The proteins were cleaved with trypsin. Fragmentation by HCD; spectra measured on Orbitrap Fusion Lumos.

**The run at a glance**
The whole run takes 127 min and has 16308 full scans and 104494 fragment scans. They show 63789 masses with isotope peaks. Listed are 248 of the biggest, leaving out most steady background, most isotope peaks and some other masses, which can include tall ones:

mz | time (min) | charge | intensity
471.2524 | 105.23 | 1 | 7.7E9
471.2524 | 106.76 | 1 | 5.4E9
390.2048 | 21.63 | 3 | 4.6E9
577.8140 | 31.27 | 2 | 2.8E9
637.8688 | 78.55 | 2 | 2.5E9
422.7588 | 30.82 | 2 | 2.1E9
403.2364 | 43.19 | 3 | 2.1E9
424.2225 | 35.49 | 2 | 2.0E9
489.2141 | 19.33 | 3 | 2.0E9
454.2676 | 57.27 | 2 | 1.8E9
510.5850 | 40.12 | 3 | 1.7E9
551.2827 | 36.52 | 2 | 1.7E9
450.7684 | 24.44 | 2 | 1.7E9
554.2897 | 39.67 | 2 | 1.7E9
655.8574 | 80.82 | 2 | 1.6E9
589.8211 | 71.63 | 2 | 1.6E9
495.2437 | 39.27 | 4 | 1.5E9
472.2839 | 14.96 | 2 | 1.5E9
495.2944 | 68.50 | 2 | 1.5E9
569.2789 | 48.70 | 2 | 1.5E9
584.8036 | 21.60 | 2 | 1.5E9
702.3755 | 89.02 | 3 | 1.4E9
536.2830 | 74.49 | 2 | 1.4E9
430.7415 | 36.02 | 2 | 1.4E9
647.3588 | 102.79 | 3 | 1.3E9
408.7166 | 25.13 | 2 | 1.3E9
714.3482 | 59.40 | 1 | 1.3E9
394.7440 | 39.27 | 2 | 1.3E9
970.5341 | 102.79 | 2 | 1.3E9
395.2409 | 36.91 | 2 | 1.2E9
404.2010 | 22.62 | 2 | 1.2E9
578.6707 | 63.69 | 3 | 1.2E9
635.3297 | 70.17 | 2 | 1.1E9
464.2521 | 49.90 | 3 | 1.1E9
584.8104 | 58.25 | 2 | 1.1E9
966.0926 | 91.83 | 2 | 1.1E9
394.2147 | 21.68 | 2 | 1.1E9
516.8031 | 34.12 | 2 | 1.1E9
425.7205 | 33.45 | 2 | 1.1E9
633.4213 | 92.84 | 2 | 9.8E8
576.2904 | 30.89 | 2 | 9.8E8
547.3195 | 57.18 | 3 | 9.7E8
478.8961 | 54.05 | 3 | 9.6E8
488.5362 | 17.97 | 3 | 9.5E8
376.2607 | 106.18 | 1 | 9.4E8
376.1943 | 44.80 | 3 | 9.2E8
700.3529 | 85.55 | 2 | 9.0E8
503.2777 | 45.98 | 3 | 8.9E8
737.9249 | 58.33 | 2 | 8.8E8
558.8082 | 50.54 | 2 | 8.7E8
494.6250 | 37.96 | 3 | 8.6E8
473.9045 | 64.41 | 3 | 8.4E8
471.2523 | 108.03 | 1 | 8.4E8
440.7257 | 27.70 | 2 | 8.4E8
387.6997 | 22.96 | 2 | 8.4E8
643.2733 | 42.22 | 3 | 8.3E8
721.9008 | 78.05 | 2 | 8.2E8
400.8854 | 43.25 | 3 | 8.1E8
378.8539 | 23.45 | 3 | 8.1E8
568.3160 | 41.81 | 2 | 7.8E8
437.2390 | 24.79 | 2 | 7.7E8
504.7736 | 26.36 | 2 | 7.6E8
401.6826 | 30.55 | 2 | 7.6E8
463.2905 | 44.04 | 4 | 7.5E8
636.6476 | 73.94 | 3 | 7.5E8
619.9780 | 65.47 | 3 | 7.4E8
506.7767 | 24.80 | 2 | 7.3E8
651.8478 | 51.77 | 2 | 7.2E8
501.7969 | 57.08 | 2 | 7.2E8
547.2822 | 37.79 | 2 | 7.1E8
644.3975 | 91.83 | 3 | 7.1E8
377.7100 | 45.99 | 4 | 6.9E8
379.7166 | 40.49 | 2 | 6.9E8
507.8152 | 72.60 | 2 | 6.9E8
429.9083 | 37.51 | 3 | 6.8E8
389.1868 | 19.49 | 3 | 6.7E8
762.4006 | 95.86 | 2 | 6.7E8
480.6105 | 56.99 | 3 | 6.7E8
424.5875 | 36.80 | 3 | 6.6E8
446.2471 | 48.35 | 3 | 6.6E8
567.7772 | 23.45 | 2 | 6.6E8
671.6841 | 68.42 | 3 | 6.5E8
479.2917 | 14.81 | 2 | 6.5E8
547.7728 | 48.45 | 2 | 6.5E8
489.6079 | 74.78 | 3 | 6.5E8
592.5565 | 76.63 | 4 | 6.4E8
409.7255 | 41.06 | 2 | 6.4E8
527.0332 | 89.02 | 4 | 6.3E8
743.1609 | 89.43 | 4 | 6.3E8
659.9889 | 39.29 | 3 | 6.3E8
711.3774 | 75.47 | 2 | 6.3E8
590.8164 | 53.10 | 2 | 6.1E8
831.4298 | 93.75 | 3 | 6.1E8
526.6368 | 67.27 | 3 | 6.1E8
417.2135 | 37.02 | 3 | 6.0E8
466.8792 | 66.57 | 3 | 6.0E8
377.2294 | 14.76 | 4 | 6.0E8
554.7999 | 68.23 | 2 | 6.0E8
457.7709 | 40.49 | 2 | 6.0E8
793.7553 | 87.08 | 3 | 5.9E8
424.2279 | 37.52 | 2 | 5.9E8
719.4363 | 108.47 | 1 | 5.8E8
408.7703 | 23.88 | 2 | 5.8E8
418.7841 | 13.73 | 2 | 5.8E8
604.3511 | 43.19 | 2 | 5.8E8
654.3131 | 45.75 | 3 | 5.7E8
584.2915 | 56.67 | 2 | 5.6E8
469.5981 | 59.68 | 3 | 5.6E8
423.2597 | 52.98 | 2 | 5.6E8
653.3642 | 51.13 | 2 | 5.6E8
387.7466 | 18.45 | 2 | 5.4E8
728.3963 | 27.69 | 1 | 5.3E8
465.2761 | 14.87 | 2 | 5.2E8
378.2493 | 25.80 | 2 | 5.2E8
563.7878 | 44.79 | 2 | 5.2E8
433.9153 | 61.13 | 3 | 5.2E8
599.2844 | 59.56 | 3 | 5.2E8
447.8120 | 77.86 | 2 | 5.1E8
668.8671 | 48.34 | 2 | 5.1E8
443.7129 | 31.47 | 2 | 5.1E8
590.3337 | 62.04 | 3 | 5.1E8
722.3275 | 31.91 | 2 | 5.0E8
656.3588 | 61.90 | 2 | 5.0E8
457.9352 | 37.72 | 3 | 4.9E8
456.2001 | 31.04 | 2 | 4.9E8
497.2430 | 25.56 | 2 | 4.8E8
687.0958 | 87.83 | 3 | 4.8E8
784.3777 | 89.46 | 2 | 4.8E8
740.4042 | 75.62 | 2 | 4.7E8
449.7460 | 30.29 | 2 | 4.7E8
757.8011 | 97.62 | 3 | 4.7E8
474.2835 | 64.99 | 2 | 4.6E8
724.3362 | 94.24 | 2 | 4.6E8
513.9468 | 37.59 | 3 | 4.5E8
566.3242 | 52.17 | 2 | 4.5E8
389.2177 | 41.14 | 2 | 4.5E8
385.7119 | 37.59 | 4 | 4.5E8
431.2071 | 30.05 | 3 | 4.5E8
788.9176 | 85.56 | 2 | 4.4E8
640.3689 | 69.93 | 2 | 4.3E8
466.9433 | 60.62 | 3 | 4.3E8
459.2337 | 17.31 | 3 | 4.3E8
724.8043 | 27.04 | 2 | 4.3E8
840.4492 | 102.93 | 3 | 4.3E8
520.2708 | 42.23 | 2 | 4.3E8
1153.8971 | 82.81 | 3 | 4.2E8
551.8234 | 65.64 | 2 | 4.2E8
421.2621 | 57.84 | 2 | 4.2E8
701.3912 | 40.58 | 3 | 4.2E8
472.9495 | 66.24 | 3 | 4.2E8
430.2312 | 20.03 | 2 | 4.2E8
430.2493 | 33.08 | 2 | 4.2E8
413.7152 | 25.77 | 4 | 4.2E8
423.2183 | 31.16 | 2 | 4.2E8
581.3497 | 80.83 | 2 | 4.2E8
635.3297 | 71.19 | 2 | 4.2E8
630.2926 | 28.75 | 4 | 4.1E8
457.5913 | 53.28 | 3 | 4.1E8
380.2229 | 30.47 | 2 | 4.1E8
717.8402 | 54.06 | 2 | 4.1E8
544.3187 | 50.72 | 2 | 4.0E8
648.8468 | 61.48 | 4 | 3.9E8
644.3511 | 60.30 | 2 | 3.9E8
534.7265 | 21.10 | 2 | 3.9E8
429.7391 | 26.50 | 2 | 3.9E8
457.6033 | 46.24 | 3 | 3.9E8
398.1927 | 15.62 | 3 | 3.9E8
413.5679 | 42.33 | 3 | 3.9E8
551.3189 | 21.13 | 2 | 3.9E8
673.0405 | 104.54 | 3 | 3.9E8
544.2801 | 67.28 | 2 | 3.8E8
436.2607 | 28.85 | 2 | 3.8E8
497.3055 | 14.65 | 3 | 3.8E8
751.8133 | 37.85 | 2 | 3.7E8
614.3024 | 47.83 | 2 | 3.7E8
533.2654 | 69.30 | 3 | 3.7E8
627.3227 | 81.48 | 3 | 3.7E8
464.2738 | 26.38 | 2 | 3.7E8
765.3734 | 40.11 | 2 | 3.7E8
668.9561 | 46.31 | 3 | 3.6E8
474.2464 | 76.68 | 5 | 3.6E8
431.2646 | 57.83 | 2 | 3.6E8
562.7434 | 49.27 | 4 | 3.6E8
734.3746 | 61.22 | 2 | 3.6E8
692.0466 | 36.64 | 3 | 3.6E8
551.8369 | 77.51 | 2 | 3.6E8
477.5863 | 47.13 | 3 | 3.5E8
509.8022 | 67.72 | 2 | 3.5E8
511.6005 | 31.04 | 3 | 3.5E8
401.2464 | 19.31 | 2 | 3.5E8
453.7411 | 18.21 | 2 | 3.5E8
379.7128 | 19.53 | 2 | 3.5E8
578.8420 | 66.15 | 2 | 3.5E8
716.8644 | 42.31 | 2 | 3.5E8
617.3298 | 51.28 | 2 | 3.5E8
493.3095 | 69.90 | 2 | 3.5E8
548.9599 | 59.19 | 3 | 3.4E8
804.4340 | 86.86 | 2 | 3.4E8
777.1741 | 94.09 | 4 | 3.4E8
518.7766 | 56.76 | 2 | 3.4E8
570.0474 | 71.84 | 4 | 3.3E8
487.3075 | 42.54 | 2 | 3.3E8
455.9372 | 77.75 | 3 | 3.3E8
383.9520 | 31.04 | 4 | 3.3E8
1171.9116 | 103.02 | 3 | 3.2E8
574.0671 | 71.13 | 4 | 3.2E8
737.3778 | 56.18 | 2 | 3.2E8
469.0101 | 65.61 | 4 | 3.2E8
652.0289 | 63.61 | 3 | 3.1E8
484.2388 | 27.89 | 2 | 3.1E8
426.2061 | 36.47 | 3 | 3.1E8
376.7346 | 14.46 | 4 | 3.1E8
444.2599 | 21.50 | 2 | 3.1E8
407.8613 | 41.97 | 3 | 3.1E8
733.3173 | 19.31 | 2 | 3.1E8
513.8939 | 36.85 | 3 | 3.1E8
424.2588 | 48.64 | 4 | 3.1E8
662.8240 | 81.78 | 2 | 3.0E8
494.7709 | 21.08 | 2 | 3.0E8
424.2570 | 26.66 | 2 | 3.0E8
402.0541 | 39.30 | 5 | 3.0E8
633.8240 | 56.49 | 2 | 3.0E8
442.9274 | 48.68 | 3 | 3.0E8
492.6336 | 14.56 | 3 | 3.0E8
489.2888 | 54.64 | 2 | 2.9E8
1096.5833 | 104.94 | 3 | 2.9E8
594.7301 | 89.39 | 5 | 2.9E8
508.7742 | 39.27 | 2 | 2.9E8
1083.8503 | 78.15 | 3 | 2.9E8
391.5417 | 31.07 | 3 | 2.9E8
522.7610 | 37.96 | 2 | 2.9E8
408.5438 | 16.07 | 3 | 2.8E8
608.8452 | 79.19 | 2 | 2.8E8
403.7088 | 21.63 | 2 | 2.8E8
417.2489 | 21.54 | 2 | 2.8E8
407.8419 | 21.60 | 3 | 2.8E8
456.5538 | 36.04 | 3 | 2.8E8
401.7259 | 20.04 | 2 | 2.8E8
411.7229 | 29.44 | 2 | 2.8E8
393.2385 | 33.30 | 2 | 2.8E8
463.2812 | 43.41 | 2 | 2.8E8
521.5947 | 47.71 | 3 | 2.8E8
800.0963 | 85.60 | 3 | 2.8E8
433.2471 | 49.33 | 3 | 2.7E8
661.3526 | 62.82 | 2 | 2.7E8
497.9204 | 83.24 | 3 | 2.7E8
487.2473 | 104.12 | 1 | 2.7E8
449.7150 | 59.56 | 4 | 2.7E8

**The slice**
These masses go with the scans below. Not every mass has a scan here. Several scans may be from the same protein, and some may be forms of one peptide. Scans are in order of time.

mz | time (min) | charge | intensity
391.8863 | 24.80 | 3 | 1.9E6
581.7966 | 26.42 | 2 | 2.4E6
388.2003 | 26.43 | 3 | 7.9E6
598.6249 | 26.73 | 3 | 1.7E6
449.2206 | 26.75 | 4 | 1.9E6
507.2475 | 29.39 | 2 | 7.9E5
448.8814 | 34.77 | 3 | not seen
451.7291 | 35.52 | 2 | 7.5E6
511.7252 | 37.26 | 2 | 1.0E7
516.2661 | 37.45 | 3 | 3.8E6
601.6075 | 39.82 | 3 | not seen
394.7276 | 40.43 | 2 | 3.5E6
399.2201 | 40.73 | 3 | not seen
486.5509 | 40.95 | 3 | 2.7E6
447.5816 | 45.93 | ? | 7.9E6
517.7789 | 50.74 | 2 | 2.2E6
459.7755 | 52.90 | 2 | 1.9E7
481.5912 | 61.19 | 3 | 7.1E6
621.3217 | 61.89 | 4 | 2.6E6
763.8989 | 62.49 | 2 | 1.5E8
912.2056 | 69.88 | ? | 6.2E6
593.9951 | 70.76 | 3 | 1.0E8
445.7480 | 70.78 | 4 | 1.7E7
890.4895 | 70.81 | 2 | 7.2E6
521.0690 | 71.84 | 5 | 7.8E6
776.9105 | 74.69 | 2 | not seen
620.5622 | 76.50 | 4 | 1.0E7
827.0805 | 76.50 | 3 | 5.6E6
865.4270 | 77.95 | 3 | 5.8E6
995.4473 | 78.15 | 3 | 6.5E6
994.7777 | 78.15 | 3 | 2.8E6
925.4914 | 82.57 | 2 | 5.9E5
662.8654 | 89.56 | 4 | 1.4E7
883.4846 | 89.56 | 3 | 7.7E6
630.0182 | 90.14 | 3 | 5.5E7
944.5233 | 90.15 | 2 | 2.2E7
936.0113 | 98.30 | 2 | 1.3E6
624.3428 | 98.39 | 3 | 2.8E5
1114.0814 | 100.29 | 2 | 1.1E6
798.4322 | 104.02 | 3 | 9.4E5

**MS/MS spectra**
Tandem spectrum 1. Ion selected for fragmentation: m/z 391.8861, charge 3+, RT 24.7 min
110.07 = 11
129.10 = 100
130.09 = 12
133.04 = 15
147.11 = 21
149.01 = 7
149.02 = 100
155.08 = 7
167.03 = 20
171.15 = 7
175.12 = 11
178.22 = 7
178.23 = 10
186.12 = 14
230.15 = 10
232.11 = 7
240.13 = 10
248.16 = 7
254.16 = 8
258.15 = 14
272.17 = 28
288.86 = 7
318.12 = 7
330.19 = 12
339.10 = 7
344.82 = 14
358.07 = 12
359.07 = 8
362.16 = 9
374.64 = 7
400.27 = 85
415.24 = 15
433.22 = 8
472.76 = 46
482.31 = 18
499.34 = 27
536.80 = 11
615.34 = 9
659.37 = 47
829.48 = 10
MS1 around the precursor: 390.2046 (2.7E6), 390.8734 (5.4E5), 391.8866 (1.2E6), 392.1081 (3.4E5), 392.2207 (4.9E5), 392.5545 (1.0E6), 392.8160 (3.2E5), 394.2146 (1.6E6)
Rank 1: TKN[Deamidated]GLC[Carbamidomethyl]VPRK
How sure: 0.99
Fragment ions: y1 at 147.11, y3 at 400.27, y4 at 499.34, y5 at 659.37, y5²⁺ at 330.19, y7 at 829.48, y7²⁺ at 415.24, y8²⁺ at 472.76, y9²⁺ at 536.80, b2 at 230.15, b5²⁺ at 258.15, y1-H2O at 129.10, y1-NH3 at 130.09, y4-NH3 at 482.31, internal-PR at 254.16, immonium C(cam) at 133.04

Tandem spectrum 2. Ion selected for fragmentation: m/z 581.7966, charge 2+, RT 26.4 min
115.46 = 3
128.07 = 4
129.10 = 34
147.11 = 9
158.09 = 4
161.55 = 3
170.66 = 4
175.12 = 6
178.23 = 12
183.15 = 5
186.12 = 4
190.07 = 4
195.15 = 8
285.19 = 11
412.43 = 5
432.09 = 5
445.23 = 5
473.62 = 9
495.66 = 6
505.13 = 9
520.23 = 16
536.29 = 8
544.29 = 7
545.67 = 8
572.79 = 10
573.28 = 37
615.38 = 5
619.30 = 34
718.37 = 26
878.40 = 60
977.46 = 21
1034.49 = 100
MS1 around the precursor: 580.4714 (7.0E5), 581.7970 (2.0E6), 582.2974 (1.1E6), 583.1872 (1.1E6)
Rank 1: KGVC[Carbamidomethyl]VVNC[Carbamidomethyl]AR
How sure: 0.99
Fragment ions: y1 at 175.12, y4 at 520.23, y5 at 619.30, y6 at 718.37, y7 at 878.40, y8 at 977.46, y9 at 1034.49, b2 at 186.12, b3 at 285.19, b4 at 445.23, b5 at 544.29, y1-NH3 at 158.09, precursor-H2O²⁺ at 572.79, precursor-NH3²⁺ at 573.28

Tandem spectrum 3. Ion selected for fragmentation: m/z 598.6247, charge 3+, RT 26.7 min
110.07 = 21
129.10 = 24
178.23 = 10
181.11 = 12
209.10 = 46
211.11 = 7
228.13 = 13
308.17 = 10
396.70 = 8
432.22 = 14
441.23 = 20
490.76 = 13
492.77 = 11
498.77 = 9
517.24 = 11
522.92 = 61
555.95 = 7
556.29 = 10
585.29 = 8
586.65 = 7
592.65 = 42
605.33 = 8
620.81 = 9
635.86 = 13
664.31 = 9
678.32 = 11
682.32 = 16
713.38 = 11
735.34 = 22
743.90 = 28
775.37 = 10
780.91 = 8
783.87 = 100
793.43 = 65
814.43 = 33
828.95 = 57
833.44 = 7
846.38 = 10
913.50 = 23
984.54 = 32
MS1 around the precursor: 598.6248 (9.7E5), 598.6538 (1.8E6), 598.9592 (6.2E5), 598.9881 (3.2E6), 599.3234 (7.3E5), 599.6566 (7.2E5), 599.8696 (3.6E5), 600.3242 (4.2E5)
Rank 1: LNPNDEDIHTANERR
How sure: 0.90
Fragment ions: y8²⁺ at 498.77, y9²⁺ at 556.29, y10²⁺ at 620.81, y11²⁺ at 678.32, y12²⁺ at 735.34, y13²⁺ at 783.87, y13³⁺ at 522.92, b2 at 228.13, b2-NH3 at 211.11, immonium H at 110.07
Likely also present: HAVSEGTKAVTKYTSSK [z=3] - b2 at 209.10, b3 at 308.17, y5 at 585.29, b7 at 682.32, y6 at 713.38, y7 at 814.43, y8 at 913.50, y9 at 984.54

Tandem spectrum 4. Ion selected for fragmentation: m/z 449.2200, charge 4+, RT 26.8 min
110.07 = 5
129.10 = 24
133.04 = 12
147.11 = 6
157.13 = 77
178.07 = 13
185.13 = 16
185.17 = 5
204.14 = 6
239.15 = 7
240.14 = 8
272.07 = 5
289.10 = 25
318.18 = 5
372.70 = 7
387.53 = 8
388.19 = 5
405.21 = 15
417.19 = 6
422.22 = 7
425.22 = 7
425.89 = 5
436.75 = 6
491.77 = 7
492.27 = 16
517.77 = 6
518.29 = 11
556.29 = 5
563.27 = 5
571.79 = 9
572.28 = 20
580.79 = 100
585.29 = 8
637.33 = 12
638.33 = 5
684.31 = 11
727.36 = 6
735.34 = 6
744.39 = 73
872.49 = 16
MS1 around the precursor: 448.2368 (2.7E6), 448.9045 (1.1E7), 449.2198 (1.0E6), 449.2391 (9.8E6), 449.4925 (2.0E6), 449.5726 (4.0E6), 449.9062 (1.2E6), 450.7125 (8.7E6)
Rank 1: LNPNDEDIHTANERR
How sure: 0.60
Fragment ions: y9²⁺ at 556.29, y12²⁺ at 735.34, immonium H at 110.07
Likely also present: ALC[Carbamidomethyl]QKPEISNGK [z=3] - y1 at 147.11, b2 at 185.13, y2 at 204.14, y3 at 318.18, y4 at 405.21, y5 at 518.29, y7 at 744.39, y8 at 872.49

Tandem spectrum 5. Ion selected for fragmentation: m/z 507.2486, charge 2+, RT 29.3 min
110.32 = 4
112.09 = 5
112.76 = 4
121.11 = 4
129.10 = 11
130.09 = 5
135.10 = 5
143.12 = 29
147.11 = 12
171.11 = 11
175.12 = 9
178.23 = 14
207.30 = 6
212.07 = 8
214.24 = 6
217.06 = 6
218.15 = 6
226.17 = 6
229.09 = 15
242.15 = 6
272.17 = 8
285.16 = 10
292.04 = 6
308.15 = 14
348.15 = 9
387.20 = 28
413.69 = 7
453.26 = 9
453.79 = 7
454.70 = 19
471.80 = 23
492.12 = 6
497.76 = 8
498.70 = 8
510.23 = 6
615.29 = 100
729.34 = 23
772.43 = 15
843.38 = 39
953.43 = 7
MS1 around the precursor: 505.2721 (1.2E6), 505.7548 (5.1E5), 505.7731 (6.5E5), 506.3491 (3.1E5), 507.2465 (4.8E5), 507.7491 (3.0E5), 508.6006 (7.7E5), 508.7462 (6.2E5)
Rank 1: AVNNPMPDR
How sure: 0.99
Fragment ions: y1 at 175.12, y3 at 387.20, y5 at 615.29, y5²⁺ at 308.15, y6 at 729.34, y7 at 843.38, b2 at 171.11, b3 at 285.16, a2 at 143.12, internal-NN at 229.09, immonium R-NH3 at 112.09

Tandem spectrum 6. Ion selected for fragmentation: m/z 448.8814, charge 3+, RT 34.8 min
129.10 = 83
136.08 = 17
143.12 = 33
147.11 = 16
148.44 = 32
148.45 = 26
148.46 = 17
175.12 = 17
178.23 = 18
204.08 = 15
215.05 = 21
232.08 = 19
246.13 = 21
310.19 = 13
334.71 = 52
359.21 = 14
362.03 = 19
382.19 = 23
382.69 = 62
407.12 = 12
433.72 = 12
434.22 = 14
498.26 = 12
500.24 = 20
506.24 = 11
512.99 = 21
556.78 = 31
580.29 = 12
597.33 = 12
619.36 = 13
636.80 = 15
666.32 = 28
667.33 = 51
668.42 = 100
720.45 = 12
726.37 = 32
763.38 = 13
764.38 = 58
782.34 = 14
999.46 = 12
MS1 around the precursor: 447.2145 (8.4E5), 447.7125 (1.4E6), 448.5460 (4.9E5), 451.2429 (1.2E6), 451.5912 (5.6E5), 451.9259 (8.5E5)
Rank 1: AC[Carbamidomethyl]IDQHLMNNK selected as M+1
How sure: 0.99
Fragment ions: y1 at 147.11, y4 at 506.24, y8 at 999.46, y8²⁺ at 500.24, y9²⁺ at 556.78, y10²⁺ at 636.80, b2 at 232.08, y1-H2O at 129.10, y7-NH3²⁺ at 434.22, a2 at 204.08

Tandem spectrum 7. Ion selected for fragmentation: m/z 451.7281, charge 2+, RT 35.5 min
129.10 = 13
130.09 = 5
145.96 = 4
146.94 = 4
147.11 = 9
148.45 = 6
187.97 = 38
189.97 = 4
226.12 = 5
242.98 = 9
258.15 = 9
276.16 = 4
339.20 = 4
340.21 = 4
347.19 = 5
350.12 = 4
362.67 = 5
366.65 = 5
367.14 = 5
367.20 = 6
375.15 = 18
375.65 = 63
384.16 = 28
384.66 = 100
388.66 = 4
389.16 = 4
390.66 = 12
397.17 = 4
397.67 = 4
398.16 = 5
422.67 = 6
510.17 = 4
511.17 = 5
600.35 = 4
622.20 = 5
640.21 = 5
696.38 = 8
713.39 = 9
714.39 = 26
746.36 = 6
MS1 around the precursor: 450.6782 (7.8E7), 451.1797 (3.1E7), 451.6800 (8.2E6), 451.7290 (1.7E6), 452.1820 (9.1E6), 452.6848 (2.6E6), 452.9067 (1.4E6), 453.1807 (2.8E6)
Rank 1: GVSNFNHK
How sure: 0.45
Fragment ions: y1 at 147.11, y6 at 746.36, y1-NH3 at 130.09, b3-H2O at 226.12, a2 at 129.10

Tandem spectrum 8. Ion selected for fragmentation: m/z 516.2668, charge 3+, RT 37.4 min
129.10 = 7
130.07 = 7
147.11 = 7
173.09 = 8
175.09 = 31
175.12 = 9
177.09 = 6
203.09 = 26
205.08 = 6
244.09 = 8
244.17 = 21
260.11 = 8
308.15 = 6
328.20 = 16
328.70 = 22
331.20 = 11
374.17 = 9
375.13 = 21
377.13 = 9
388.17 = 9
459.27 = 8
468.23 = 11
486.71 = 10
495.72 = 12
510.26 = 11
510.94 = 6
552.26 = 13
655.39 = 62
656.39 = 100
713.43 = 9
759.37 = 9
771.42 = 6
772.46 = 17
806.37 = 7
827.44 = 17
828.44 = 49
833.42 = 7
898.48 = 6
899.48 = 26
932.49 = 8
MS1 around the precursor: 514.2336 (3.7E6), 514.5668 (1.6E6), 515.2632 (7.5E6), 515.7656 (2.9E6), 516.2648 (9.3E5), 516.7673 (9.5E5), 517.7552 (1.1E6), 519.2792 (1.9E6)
Rank 1: SSRHFC[Carbamidomethyl]GGTLISPK
How sure: 0.99
Fragment ions: y1 at 147.11, y2 at 244.17, y3 at 331.20, y8 at 772.46, y9 at 932.49, b4 at 468.23, b5²⁺ at 308.15, b6²⁺ at 388.17, b9²⁺ at 495.72, b10²⁺ at 552.26, y1-H2O at 129.10, b9-H2O²⁺ at 486.71, precursor-H2O³⁺ at 510.26
Likely also present: MAGDPVANVR [z=2] - y1 at 175.12, b2 at 203.09, b3 at 260.11, b4 at 375.13, y4 at 459.27, y6 at 655.39, y8 at 827.44, y9 at 898.48

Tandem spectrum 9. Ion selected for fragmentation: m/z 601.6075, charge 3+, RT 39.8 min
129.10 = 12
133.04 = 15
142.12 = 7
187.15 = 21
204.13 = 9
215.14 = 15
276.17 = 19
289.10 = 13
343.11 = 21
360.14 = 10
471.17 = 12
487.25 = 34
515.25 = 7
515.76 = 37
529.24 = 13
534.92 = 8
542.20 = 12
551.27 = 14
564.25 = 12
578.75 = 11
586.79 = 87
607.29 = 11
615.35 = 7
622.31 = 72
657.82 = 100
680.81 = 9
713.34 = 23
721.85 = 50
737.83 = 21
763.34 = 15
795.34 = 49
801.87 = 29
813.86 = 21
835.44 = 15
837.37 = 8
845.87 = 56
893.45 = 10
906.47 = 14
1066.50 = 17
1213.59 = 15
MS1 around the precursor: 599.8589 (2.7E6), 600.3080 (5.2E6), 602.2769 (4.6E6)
Rank 1: EAC[Carbamidomethyl]QAAPC[Carbamidomethyl]PARWETR
How sure: 0.99
Fragment ions: y2 at 276.17, y9²⁺ at 586.79, y10²⁺ at 622.31, y11²⁺ at 657.82, y12²⁺ at 721.85, y13²⁺ at 801.87, y13³⁺ at 534.92, y12-NH3²⁺ at 713.34, b3-H2O at 343.11, b4-H2O at 471.17, b5-H2O at 542.20, internal-C[Carbamidomethyl]Q at 289.10, internal-AC[Carbamidomethyl]Q at 360.14, immonium C(cam) at 133.04
Likely also present: ITDNM[Oxidation]FC[Carbamidomethyl]AGYKPGEGK [z=3] - y2 at 204.13, b2 at 215.14, y5 at 487.25, y6 at 615.35, y8 at 835.44, y9 at 906.47, y10 at 1066.50

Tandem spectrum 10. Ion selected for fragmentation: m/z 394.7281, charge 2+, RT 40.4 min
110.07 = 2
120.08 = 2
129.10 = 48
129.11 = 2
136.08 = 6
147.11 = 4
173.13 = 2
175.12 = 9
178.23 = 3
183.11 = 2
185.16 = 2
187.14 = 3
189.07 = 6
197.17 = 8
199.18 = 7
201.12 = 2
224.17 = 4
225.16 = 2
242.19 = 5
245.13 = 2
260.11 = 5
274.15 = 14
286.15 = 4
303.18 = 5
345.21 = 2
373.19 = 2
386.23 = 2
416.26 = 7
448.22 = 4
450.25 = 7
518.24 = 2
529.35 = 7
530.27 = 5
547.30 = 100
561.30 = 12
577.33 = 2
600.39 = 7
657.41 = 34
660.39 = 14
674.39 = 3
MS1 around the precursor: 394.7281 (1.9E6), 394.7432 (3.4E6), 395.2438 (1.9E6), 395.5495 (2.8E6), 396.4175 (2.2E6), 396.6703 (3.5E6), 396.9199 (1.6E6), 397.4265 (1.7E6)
Rank 1: MGALLQR
How sure: 0.99
Fragment ions: y1 at 175.12, y2 at 303.18, y3 at 416.26, y4 at 529.35, y5 at 600.39, y6 at 657.41, b2 at 189.07, b3 at 260.11, b4 at 373.19, y2-NH3 at 286.15, immonium R at 129.11

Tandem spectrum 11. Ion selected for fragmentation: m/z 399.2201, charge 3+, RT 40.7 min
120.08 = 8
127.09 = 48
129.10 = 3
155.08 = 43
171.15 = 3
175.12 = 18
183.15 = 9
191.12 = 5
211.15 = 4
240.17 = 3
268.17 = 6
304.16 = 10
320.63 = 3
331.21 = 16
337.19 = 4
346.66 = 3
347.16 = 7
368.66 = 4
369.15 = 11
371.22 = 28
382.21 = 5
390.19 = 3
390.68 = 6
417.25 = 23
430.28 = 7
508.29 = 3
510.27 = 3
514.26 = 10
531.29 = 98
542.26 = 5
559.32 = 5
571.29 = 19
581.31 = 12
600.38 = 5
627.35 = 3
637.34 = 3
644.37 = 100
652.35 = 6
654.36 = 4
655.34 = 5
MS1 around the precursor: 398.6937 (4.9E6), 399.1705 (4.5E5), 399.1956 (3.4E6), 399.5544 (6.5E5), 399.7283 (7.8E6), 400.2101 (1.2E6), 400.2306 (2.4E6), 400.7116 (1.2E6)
Rank 1: LHGSLEEVGVR
How sure: 0.40
Fragment ions: y1 at 175.12, y3 at 331.21, y4 at 430.28, y5 at 559.32, b5 at 508.29, b6 at 637.34

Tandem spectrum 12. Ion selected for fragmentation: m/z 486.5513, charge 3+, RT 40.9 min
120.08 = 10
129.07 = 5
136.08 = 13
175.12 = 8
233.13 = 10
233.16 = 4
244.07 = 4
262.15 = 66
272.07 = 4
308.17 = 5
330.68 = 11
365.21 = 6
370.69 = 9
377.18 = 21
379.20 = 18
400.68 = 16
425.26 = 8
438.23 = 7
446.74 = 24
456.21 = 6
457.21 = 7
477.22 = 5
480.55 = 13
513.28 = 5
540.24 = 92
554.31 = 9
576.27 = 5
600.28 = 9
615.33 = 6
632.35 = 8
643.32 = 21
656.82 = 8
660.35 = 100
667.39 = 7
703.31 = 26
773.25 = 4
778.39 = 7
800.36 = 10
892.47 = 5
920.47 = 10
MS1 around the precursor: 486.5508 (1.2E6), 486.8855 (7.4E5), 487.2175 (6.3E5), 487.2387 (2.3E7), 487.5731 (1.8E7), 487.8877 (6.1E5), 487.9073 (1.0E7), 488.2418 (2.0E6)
Rank 1: QC[Carbamidomethyl]EDEELEHLR
How sure: 0.90
Fragment ions: y1 at 175.12, y3 at 425.26, y4 at 554.31, y5 at 667.39, y9-H2O²⁺ at 576.27, b2-NH3 at 272.07, b6-H2O at 773.25, precursor-H2O³⁺ at 480.55
Likely also present: FLRENPYYDSR [z=3] - y2 at 262.15, y3 at 377.18, y4 at 540.24, b5 at 660.35, y5 at 703.31, y6 at 800.36, b7 at 920.47

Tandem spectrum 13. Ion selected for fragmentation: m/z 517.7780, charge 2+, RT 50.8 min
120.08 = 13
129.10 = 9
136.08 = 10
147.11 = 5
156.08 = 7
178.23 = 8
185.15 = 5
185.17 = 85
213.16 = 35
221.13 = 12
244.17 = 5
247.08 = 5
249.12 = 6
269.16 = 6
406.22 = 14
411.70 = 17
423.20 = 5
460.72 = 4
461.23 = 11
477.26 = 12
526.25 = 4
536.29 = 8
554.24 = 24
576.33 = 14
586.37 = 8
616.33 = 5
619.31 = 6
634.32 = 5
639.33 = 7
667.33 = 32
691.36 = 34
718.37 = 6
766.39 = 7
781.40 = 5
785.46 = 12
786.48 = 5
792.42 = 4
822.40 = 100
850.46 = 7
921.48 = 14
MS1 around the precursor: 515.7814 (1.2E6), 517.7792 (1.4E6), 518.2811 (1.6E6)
Rank 1: LVMDVAHIH
How sure: 0.99
Fragment ions: y1 at 156.08, y2 at 269.16, y3 at 406.22, y4 at 477.26, y5 at 576.33, y6 at 691.36, y7 at 822.40, y7²⁺ at 411.70, y8²⁺ at 461.23, b2 at 213.16, b7 at 766.39, a2 at 185.17, internal-MD at 247.08, internal-DVAH at 423.20

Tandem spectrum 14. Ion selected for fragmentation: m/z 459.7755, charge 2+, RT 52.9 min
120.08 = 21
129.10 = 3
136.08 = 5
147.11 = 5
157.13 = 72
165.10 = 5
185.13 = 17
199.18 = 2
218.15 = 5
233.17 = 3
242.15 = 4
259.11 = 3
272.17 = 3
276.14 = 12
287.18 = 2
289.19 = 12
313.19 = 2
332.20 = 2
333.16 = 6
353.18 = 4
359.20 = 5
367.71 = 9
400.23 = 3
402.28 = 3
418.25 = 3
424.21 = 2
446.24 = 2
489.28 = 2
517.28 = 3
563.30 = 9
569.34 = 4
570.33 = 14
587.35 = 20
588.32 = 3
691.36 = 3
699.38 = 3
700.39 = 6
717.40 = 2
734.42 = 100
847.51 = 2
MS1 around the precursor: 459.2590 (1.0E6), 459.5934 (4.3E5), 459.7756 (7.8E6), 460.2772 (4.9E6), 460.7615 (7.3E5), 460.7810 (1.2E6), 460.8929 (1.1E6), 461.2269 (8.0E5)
Rank 1: AIFQGIAAK
How sure: 0.99
Fragment ions: y1 at 147.11, y2 at 218.15, y3 at 289.19, y4 at 402.28, y6 at 587.35, y7 at 734.42, y7²⁺ at 367.71, y8 at 847.51, b2 at 185.13, b3 at 332.20, b5 at 517.28, y1-H2O at 129.10, y6-NH3 at 570.33, y7-NH3 at 717.40, y7-NH3²⁺ at 359.20, a2 at 157.13, a5 at 489.28, internal-GIA at 242.15, internal-FQ at 276.14, internal-GIAA at 313.19, internal-FQG at 333.16, internal-IFQG at 446.24, immonium F at 120.08

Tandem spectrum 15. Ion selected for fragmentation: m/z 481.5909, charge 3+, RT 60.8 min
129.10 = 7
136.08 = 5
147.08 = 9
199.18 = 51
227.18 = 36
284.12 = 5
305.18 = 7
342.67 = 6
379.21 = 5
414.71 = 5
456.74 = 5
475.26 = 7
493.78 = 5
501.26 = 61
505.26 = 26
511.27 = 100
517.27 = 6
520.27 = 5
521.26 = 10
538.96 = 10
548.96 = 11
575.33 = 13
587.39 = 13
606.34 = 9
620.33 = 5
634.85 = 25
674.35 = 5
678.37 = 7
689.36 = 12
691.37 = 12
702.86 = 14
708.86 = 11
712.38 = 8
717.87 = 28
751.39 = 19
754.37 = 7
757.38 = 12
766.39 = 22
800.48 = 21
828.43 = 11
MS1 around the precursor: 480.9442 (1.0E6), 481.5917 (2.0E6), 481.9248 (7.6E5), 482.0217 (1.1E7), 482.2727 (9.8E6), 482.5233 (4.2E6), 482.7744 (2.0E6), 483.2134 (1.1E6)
Rank 1: SSGPQWPKPVFGR
How sure: 0.90
Fragment ions: y3 at 379.21, y5 at 575.33, y7 at 800.48, y8²⁺ at 493.78, y10²⁺ at 606.34, y11²⁺ at 634.85, y12²⁺ at 678.37, a2 at 147.08

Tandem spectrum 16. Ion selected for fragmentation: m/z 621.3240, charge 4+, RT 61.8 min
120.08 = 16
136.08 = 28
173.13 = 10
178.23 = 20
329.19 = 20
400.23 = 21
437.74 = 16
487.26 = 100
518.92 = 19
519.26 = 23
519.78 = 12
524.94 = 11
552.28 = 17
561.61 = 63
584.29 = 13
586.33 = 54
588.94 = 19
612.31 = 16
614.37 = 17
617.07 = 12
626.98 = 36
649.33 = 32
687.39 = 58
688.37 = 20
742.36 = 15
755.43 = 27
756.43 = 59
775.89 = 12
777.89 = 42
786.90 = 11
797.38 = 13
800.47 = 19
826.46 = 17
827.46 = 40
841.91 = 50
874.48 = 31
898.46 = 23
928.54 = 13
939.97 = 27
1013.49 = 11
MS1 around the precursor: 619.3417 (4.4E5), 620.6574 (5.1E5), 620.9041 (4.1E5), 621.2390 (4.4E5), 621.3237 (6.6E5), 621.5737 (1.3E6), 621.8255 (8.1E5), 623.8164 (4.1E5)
Rank 1: DGRPEIQLHNHWAQLTVSAGPR
How sure: 0.90
Fragment ions: y3 at 329.19, y4 at 400.23, y5 at 487.26, y6 at 586.33, y7 at 687.39, y8 at 800.47, y9 at 928.54, b11²⁺ at 649.33, b12²⁺ at 742.36, b13²⁺ at 777.89, b13³⁺ at 518.92, b14²⁺ at 841.91, b14³⁺ at 561.61, b15²⁺ at 898.46, b16-H2O²⁺ at 939.97, precursor-NH3⁴⁺ at 617.07

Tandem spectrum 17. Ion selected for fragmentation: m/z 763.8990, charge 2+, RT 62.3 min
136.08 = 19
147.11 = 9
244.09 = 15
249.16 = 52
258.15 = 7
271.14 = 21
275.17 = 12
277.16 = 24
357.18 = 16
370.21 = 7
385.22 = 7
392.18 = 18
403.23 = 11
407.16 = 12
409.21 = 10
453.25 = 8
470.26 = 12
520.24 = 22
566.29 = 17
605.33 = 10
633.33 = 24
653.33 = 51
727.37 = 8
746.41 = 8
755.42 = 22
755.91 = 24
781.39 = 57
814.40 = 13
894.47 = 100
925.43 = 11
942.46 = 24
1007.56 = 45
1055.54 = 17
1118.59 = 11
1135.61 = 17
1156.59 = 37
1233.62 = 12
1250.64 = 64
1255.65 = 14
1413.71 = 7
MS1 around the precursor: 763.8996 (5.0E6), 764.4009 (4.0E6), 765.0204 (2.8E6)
Rank 1: LYDQLLQSYQQK
How sure: 0.99
Fragment ions: y1 at 147.11, y2 at 275.17, y3 at 403.23, y4 at 566.29, y5 at 653.33, y6 at 781.39, y7 at 894.47, y8 at 1007.56, y9 at 1135.61, y10 at 1250.64, y11 at 1413.71, b2 at 277.16, b3 at 392.18, b4 at 520.24, b5 at 633.33, b6 at 746.41, y2-NH3 at 258.15, y3-H2O at 385.22, y9-NH3 at 1118.59, y10-NH3 at 1233.62, a2 at 249.16, a5 at 605.33, internal-DQ at 244.09, internal-DQL at 357.18, internal-YDQ at 407.16, internal-DQLL at 470.26, immonium Y at 136.08
Likely also present: AAQVTIQSSGTFSTK [z=2] - b3 at 271.14, b4 at 370.21, y7 at 727.37, y8 at 814.40, y9 at 942.46, y10 at 1055.54, y11 at 1156.59, y12 at 1255.65

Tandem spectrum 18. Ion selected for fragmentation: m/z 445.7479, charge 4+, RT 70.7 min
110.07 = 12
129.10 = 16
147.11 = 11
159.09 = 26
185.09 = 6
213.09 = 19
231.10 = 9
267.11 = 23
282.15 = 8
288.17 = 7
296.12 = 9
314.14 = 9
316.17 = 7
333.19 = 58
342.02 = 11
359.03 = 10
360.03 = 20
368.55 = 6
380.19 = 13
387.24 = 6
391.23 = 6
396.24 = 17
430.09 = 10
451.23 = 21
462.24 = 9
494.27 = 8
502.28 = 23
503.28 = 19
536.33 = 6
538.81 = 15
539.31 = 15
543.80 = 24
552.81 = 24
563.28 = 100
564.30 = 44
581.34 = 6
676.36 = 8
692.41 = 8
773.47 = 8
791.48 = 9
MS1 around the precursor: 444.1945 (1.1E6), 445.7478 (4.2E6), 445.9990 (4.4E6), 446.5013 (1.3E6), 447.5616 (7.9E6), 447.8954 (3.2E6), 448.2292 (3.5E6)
Rank 1: HELAIKVPDTITEWK
How sure: 0.99
Fragment ions: y1 at 147.11, y2 at 333.19, y3 at 462.24, y4 at 563.28, y4²⁺ at 282.15, y5 at 676.36, b2 at 267.11, b3 at 380.19, b4 at 451.23, b6 at 692.41, b7 at 791.48, b7²⁺ at 396.24, b9²⁺ at 502.28, b10²⁺ at 552.81, y1-H2O at 129.10, y2-NH3 at 316.17, b7-H2O at 773.47, b7-H2O²⁺ at 387.24, b10-H2O²⁺ at 543.80, internal-PD-CO at 185.09, internal-PD at 213.09, internal-TE at 231.10, internal-PDT-H2O at 296.12, internal-PDT at 314.14, immonium H at 110.07, immonium W at 159.09

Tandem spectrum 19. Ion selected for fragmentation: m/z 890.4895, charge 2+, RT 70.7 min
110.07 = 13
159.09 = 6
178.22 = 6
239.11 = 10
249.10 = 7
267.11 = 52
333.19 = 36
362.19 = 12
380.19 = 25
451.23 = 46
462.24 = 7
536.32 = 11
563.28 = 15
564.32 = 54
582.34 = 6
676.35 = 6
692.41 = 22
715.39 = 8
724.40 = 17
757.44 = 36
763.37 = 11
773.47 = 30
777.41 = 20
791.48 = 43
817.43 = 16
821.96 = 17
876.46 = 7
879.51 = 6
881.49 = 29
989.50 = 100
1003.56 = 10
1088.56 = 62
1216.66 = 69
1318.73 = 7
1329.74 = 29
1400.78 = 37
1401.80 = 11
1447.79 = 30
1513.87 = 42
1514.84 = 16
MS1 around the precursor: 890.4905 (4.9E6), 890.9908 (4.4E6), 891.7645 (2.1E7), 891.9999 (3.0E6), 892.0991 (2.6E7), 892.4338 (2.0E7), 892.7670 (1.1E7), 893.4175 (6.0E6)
The same neutral mass as scan 18, at another charge and at about the same time. Shared peaks include scan 18's b2, b3, b4, b6, b7, y2, y3 and y4.
Rank 1: HELAIKVPDTITEWK
How sure: 0.99
Fragment ions: y2 at 333.19, y3 at 462.24, y4 at 563.28, y6 at 777.41, y8 at 989.50, y9 at 1088.56, y10 at 1216.66, y11 at 1329.74, y12 at 1400.78, y13 at 1513.87, y13²⁺ at 757.44, y14²⁺ at 821.96, b2 at 267.11, b3 at 380.19, b4 at 451.23, b5 at 564.32, b6 at 692.41, b7 at 791.48, b9 at 1003.56, b12 at 1318.73, b13 at 1447.79, b13²⁺ at 724.40, b14²⁺ at 817.43, b2-H2O at 249.10, b3-H2O at 362.19, b7-H2O at 773.47, b13-H2O²⁺ at 715.39, a2 at 239.11, a5 at 536.32, precursor-H2O²⁺ at 881.49, immonium H at 110.07, immonium W at 159.09

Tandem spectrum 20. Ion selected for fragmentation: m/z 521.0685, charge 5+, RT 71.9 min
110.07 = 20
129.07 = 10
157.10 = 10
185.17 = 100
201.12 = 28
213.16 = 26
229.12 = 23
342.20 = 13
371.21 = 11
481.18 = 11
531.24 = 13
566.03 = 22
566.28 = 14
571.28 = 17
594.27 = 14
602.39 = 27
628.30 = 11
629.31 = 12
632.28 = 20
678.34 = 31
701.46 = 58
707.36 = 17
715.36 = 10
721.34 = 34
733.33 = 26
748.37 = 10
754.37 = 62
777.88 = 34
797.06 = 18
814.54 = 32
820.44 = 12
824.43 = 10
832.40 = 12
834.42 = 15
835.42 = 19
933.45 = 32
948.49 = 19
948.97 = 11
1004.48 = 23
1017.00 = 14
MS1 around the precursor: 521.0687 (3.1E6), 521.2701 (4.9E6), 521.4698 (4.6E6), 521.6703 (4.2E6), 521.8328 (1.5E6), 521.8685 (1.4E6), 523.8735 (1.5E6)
Rank 1: IVGAPMHDLLLWNHATVTTC[Carbamidomethyl]HSK
How sure: 0.99
Fragment ions: y3 at 371.21, y4 at 531.24, y5 at 632.28, y6 at 733.33, y7 at 832.40, y8 at 933.45, y9 at 1004.48, y10²⁺ at 571.28, y11²⁺ at 628.30, y12²⁺ at 721.34, y13²⁺ at 777.88, y14²⁺ at 834.42, y17²⁺ at 1017.00, y17³⁺ at 678.34, y19³⁺ at 754.37, y21³⁺ at 797.06, b2 at 213.16, a2 at 185.17, internal-GA at 129.07, internal-VG at 157.10, internal-TV at 201.12, internal-DL at 229.12, internal-DLL at 342.20, internal-PMHDL at 594.27, internal-PMHDLL at 707.36, immonium H at 110.07

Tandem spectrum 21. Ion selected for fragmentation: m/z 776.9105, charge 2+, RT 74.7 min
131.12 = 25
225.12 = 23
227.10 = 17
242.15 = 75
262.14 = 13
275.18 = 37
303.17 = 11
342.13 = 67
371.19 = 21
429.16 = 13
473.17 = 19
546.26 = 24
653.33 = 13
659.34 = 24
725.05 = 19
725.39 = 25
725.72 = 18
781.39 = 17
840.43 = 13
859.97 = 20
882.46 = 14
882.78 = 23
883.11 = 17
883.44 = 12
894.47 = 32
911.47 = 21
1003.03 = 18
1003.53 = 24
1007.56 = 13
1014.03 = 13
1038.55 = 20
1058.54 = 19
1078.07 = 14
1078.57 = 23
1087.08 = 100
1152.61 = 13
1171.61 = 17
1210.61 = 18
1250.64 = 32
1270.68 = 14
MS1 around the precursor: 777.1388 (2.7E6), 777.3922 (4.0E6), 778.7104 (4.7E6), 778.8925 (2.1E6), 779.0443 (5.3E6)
Relative to scan 17, this peptide measures about 26.02 Da heavier. Shared peaks include that scan's y2, y5, y6, y7, y8 and y10. Shifted by that mass: scan 17's b2 to 303.17, b4 to 546.26, b5 to 659.34.
Rank 1: [Delta:H(2)C(2)]-LYDQLLQSYQQK
How sure: 0.85
Fragment ions: y2 at 275.18, y5 at 653.33, y6 at 781.39, y7 at 894.47, y8 at 1007.56, y10 at 1250.64, b2 at 303.17, b4 at 546.26, b5 at 659.34

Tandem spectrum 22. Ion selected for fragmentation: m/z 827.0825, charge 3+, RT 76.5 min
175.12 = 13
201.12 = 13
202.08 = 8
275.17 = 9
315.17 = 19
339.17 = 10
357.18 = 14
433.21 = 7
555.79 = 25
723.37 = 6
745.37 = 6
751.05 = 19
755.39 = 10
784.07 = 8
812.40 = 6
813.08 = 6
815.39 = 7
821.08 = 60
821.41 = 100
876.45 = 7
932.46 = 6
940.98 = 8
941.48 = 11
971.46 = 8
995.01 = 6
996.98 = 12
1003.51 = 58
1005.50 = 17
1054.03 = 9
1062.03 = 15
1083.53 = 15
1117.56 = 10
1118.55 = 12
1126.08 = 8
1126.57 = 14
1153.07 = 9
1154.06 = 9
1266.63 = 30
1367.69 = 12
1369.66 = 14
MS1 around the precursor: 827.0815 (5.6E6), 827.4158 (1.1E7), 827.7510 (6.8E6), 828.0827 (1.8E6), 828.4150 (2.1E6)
Rank 1: EVQLEELEAGRDLMSTEAFRR
How sure: 0.90
Fragment ions: y1 at 175.12, y4²⁺ at 275.17, y9²⁺ at 555.79, y13²⁺ at 755.39, y15²⁺ at 876.45, y16²⁺ at 940.98, y17²⁺ at 1005.50, y18²⁺ at 1062.03, y19²⁺ at 1126.08, y19³⁺ at 751.05, y20³⁺ at 784.07, b3 at 357.18, b12 at 1369.66, b20²⁺ at 1153.07, y16-NH3²⁺ at 932.46, y17-NH3²⁺ at 996.98, y19-NH3²⁺ at 1117.56, b3-H2O at 339.17, a2 at 201.12, precursor-H2O³⁺ at 821.08, precursor-NH3³⁺ at 821.41, internal-LMST at 433.21, y16²⁺ M+1 at 941.48

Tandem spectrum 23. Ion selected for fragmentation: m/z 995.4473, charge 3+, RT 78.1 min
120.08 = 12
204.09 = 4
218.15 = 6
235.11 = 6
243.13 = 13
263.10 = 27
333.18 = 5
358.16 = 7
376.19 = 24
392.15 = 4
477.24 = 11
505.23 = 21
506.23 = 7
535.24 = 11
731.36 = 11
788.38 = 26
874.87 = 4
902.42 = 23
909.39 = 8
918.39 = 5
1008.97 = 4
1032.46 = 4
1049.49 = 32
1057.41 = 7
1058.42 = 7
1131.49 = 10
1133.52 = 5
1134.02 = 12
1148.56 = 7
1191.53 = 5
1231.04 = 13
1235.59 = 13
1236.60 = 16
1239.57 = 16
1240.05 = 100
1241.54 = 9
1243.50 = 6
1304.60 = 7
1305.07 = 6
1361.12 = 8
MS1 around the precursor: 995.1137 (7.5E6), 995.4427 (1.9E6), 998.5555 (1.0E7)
Rank 1: FDLEPDSYC[Carbamidomethyl]RYDSVSVFNGPVSDDAK selected as M+2
How sure: 0.99
Fragment ions: y2 at 218.15, y3 at 333.18, y5 at 535.24, y7 at 731.36, y8 at 788.38, y9 at 902.42, y10 at 1049.49, y11 at 1148.56, y12 at 1235.59, y20²⁺ at 1133.52, y22²⁺ at 1239.57, b2 at 263.10, b3 at 376.19, b4 at 505.23, y10-NH3 at 1032.46, y22-NH3²⁺ at 1231.04, a2 at 235.11, a4 at 477.24, internal-LE at 243.13, internal-DLE at 358.16, immonium F at 120.08, y20²⁺ M+1 at 1134.02, y12 M+1 at 1236.60

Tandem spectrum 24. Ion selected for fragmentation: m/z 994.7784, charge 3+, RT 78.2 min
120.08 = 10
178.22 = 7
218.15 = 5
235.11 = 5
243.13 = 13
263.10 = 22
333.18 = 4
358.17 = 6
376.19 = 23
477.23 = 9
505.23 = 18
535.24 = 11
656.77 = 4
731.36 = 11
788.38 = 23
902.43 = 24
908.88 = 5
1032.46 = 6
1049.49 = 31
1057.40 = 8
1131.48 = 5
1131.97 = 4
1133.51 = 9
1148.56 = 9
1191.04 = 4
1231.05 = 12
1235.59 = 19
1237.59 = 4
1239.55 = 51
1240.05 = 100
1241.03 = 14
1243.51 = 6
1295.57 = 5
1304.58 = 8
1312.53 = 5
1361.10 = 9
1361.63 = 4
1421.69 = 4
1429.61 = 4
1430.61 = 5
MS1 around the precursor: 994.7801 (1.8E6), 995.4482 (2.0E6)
Rank 1: FDLEPDSYC[Carbamidomethyl]RYDSVSVFNGPVSDDAK
How sure: 0.99
Fragment ions: y2 at 218.15, y3 at 333.18, y5 at 535.24, y7 at 731.36, y8 at 788.38, y9 at 902.43, y10 at 1049.49, y11 at 1148.56, y12 at 1235.59, y14 at 1421.69, y20²⁺ at 1133.51, y21²⁺ at 1191.04, y22²⁺ at 1239.55, b2 at 263.10, b3 at 376.19, b4 at 505.23, y10-NH3 at 1032.46, y22-NH3²⁺ at 1231.05, y23-NH3²⁺ at 1295.57, b15-H2O²⁺ at 908.88, a2 at 235.11, a4 at 477.23, internal-LE at 243.13, immonium F at 120.08, y22²⁺ M+1 at 1240.05

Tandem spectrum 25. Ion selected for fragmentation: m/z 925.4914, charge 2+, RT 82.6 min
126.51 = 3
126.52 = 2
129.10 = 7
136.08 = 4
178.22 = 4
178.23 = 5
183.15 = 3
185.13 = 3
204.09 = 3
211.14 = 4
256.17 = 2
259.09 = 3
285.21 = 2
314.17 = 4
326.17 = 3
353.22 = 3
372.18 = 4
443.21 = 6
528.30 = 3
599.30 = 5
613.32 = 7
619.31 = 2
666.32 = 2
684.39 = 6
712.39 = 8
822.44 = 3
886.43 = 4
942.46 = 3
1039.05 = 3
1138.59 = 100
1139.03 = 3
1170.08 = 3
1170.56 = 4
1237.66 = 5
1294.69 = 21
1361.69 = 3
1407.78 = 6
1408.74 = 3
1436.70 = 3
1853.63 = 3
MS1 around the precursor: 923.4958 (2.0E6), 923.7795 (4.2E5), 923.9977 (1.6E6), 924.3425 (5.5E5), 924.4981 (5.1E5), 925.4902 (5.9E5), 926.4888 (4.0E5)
Rank 1: LAEELGVPVYLYGEAAR
How sure: 0.99
Fragment ions: y6 at 666.32, y8 at 942.46, y10 at 1138.59, y11 at 1237.66, y12 at 1294.69, y13 at 1407.78, b2 at 185.13, b3 at 314.17, b4 at 443.21, b6 at 613.32, b7 at 712.39, a7 at 684.39, internal-EE at 259.09, internal-EEL at 372.18, immonium Y at 136.08

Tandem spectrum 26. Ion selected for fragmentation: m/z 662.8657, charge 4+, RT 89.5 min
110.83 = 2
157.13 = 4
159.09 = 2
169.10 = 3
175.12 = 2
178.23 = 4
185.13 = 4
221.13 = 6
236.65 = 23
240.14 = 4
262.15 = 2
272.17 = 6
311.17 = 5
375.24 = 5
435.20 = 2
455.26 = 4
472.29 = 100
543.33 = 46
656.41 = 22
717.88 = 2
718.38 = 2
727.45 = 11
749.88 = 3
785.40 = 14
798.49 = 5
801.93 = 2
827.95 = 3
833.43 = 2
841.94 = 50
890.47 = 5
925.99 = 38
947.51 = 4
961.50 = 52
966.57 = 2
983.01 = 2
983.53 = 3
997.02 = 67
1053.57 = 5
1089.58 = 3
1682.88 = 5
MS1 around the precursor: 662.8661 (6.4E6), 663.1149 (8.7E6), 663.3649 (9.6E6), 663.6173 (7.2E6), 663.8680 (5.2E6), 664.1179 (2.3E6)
Rank 1: TFWLDVSHNRLEALPAAALAPLSR
How sure: 0.99
Fragment ions: y1 at 175.12, y2 at 262.15, y3 at 375.24, y4 at 472.29, y4²⁺ at 236.65, y5 at 543.33, y5²⁺ at 272.17, y6 at 656.41, y7 at 727.45, y8 at 798.49, b3 at 435.20, b12²⁺ at 749.88, b13²⁺ at 785.40, b14 at 1682.88, b14²⁺ at 841.94, b15²⁺ at 890.47, b16²⁺ at 925.99, b17²⁺ at 961.50, b18²⁺ at 997.02, b19²⁺ at 1053.57, y4-NH3 at 455.26, b14-NH3²⁺ at 833.43, a2 at 221.13, internal-AL-CO at 157.13, internal-PA at 169.10, internal-AL at 185.13, internal-PAA at 240.14, internal-PAAA at 311.17, immonium W at 159.09

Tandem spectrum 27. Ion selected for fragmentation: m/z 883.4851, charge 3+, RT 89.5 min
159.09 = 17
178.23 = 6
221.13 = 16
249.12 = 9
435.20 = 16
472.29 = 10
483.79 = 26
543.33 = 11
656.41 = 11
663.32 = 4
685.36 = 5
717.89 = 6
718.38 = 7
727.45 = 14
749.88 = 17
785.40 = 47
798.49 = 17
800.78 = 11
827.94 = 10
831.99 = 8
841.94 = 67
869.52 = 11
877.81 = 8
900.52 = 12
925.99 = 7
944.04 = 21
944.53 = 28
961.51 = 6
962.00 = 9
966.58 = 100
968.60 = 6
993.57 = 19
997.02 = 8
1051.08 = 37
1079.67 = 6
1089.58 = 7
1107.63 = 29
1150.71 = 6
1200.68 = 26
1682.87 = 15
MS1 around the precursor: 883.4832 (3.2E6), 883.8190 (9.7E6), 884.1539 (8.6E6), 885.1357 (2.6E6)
Same neutral mass as scan 26, at another charge and at about the same time. The peaks in common include that scan's b16²⁺, b17²⁺, b18²⁺, y4, y5, y6, y7 and y8.
Rank 1: TFWLDVSHNRLEALPAAALAPLSR
How sure: 0.99
Fragment ions: y4 at 472.29, y5 at 543.33, y6 at 656.41, y7 at 727.45, y8 at 798.49, y9 at 869.52, y10 at 966.58, y10²⁺ at 483.79, y11 at 1079.67, y12 at 1150.71, y16²⁺ at 831.99, y17²⁺ at 900.52, y18²⁺ at 944.04, y19²⁺ at 993.57, y20²⁺ at 1051.08, y21²⁺ at 1107.63, y22²⁺ at 1200.68, y22³⁺ at 800.78, b2 at 249.12, b3 at 435.20, b5 at 663.32, b11²⁺ at 685.36, b12²⁺ at 749.88, b13²⁺ at 785.40, b14 at 1682.87, b14²⁺ at 841.94, b16²⁺ at 925.99, b17²⁺ at 961.51, b18²⁺ at 997.02, a2 at 221.13, precursor-NH3³⁺ at 877.81, immonium W at 159.09, y18²⁺ M+1 at 944.53, b17²⁺ M+1 at 962.00

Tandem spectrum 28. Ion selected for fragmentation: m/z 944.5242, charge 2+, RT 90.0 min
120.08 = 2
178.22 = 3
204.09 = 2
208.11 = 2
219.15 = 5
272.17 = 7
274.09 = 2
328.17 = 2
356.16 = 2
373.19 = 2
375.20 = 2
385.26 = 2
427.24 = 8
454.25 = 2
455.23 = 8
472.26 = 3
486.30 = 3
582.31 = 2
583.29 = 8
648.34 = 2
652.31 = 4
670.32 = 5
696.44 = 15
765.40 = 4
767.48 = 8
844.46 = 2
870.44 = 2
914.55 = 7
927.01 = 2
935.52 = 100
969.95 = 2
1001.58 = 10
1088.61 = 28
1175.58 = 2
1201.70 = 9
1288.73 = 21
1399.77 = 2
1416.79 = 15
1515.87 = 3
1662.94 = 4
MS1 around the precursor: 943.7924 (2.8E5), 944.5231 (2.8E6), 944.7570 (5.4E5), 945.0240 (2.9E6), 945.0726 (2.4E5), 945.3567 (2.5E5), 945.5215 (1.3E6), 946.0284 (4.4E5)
Rank 1: QPFVQSLSSFAPITLPR
How sure: 0.99
Fragment ions: y2 at 272.17, y3 at 385.26, y4 at 486.30, y6 at 696.44, y7 at 767.48, y8 at 914.55, y9 at 1001.58, y10 at 1088.61, y11 at 1201.70, y12 at 1288.73, y13 at 1416.79, y14 at 1515.87, y15 at 1662.94, b3 at 373.19, b4 at 472.26, y13-NH3 at 1399.77, b2-H2O at 208.11, b3-NH3 at 356.16, b4-H2O at 454.25, b4-NH3 at 455.23, b5-H2O at 582.31, b5-NH3 at 583.29, b6-NH3 at 670.32, b8-NH3 at 870.44, b11-NH3 at 1175.58, precursor-H2O²⁺ at 935.52, internal-FVQ at 375.20, immonium F at 120.08

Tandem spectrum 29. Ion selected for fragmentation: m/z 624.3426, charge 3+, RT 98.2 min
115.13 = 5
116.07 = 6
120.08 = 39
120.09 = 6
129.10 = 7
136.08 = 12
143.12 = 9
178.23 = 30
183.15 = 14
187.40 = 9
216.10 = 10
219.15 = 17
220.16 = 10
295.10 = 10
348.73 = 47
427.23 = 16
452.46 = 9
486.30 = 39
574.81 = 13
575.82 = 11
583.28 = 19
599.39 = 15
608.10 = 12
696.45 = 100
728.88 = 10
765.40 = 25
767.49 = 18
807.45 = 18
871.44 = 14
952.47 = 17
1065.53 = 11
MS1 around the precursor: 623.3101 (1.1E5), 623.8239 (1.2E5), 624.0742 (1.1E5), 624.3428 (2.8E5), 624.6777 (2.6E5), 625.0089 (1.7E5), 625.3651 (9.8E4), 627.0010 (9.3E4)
Compared with scan 28, this peptide measures about 17.03 Da lighter. The peaks in common include scan 28's y4, y6 and y7.
Rank 1: [Gln->pyro-Glu]-QPFVQSLSSFAPITLPR
How sure: 0.90
Fragment ions: y4 at 486.30, y5 at 599.39, y6 at 696.45, y6²⁺ at 348.73, y7 at 767.49, b5 at 583.28, b7-H2O at 765.40, internal-QS at 216.10, immonium F at 120.08

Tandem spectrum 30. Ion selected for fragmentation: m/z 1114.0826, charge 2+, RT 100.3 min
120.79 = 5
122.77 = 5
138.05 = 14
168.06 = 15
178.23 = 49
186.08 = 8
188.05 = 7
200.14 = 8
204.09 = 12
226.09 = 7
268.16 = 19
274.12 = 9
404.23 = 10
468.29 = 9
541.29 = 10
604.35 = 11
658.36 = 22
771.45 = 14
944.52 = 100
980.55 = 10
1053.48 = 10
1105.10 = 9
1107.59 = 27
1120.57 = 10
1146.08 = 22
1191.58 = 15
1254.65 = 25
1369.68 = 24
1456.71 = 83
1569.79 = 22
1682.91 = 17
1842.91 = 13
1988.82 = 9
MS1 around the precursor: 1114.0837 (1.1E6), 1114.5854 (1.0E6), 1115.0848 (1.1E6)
Rank 1: ATLVC[Carbamidomethyl]LISDFYPGSVTVAWK
How sure: 0.99
Fragment ions: y3 at 404.23, y5 at 604.35, y9 at 944.52, y10 at 1107.59, y11 at 1254.65, y12 at 1369.68, y13 at 1456.71, y14 at 1569.79, y15 at 1682.91, y16 at 1842.91, b6 at 658.36, b7 at 771.45, b10 at 1120.57, b3-H2O at 268.16, internal-C[Carbamidomethyl]L at 274.12

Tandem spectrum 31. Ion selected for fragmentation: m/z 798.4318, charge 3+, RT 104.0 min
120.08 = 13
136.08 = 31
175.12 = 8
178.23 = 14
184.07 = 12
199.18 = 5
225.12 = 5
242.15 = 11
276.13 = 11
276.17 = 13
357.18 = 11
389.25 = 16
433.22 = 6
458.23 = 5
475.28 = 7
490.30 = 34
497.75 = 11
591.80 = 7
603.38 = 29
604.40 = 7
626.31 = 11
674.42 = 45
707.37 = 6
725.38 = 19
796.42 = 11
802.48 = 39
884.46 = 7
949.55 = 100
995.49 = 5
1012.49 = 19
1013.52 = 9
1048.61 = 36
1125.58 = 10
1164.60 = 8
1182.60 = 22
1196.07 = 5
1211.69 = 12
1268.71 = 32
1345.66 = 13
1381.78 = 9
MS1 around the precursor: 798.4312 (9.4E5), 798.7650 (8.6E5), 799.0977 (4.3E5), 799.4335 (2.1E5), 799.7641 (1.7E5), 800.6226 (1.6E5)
Rank 1: LQDPATVASELGYVFQAITLTR
How sure: 0.99
Fragment ions: y1 at 175.12, y2 at 276.17, y3 at 389.25, y4 at 490.30, y5 at 603.38, y6 at 674.42, y7 at 802.48, y8 at 949.55, y8²⁺ at 475.28, y9 at 1048.61, y10 at 1211.69, y11 at 1268.71, y12 at 1381.78, b2 at 242.15, b3 at 357.18, b6 at 626.31, b7 at 725.38, b8 at 796.42, b10 at 1012.49, b11 at 1125.58, b12 at 1182.60, b13 at 1345.66, b2-NH3 at 225.12, b7-H2O at 707.37, b12-H2O at 1164.60, internal-FQ at 276.13, immonium F at 120.08, immonium Y at 136.08

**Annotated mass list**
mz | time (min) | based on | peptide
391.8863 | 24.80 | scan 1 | TKN[Deamidated]GLC[Carbamidomethyl]VPRK
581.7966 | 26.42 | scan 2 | KGVC[Carbamidomethyl]VVNC[Carbamidomethyl]AR
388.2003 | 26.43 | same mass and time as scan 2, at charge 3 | KGVC[Carbamidomethyl]VVNC[Carbamidomethyl]AR
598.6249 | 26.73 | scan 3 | LNPNDEDIHTANERR
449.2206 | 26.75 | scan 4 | LNPNDEDIHTANERR (uncertain)
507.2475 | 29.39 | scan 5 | AVNNPMPDR
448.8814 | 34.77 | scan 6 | AC[Carbamidomethyl]IDQHLMNNK selected as M+1
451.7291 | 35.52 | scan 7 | GVSNFNHK (only a guess)
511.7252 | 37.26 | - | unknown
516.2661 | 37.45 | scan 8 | SSRHFC[Carbamidomethyl]GGTLISPK
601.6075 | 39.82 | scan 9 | EAC[Carbamidomethyl]QAAPC[Carbamidomethyl]PARWETR
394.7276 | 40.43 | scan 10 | MGALLQR
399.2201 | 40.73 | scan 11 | LHGSLEEVGVR (only a guess)
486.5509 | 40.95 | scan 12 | QC[Carbamidomethyl]EDEELEHLR
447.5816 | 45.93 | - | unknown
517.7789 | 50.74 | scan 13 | LVMDVAHIH
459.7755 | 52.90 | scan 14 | AIFQGIAAK
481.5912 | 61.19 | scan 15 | SSGPQWPKPVFGR
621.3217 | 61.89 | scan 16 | DGRPEIQLHNHWAQLTVSAGPR
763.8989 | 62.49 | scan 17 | LYDQLLQSYQQK
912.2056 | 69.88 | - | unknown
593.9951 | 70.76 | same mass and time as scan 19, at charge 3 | HELAIKVPDTITEWK
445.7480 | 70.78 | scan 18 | HELAIKVPDTITEWK
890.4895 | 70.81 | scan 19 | HELAIKVPDTITEWK
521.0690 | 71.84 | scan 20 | IVGAPMHDLLLWNHATVTTC[Carbamidomethyl]HSK
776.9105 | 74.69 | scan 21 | [Delta:H(2)C(2)]-LYDQLLQSYQQK
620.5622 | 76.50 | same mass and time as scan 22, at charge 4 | EVQLEELEAGRDLMSTEAFRR
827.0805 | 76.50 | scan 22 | EVQLEELEAGRDLMSTEAFRR
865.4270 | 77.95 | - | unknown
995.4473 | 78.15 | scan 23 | FDLEPDSYC[Carbamidomethyl]RYDSVSVFNGPVSDDAK selected as M+2
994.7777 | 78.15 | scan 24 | FDLEPDSYC[Carbamidomethyl]RYDSVSVFNGPVSDDAK
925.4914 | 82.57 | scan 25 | LAEELGVPVYLYGEAAR
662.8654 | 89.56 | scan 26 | TFWLDVSHNRLEALPAAALAPLSR
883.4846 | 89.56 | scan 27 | TFWLDVSHNRLEALPAAALAPLSR
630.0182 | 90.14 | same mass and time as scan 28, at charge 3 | QPFVQSLSSFAPITLPR
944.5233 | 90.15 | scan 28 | QPFVQSLSSFAPITLPR
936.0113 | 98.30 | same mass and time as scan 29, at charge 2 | [Gln->pyro-Glu]-QPFVQSLSSFAPITLPR
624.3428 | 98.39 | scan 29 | [Gln->pyro-Glu]-QPFVQSLSSFAPITLPR
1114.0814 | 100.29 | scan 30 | ATLVC[Carbamidomethyl]LISDFYPGSVTVAWK
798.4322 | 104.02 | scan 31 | LQDPATVASELGYVFQAITLTR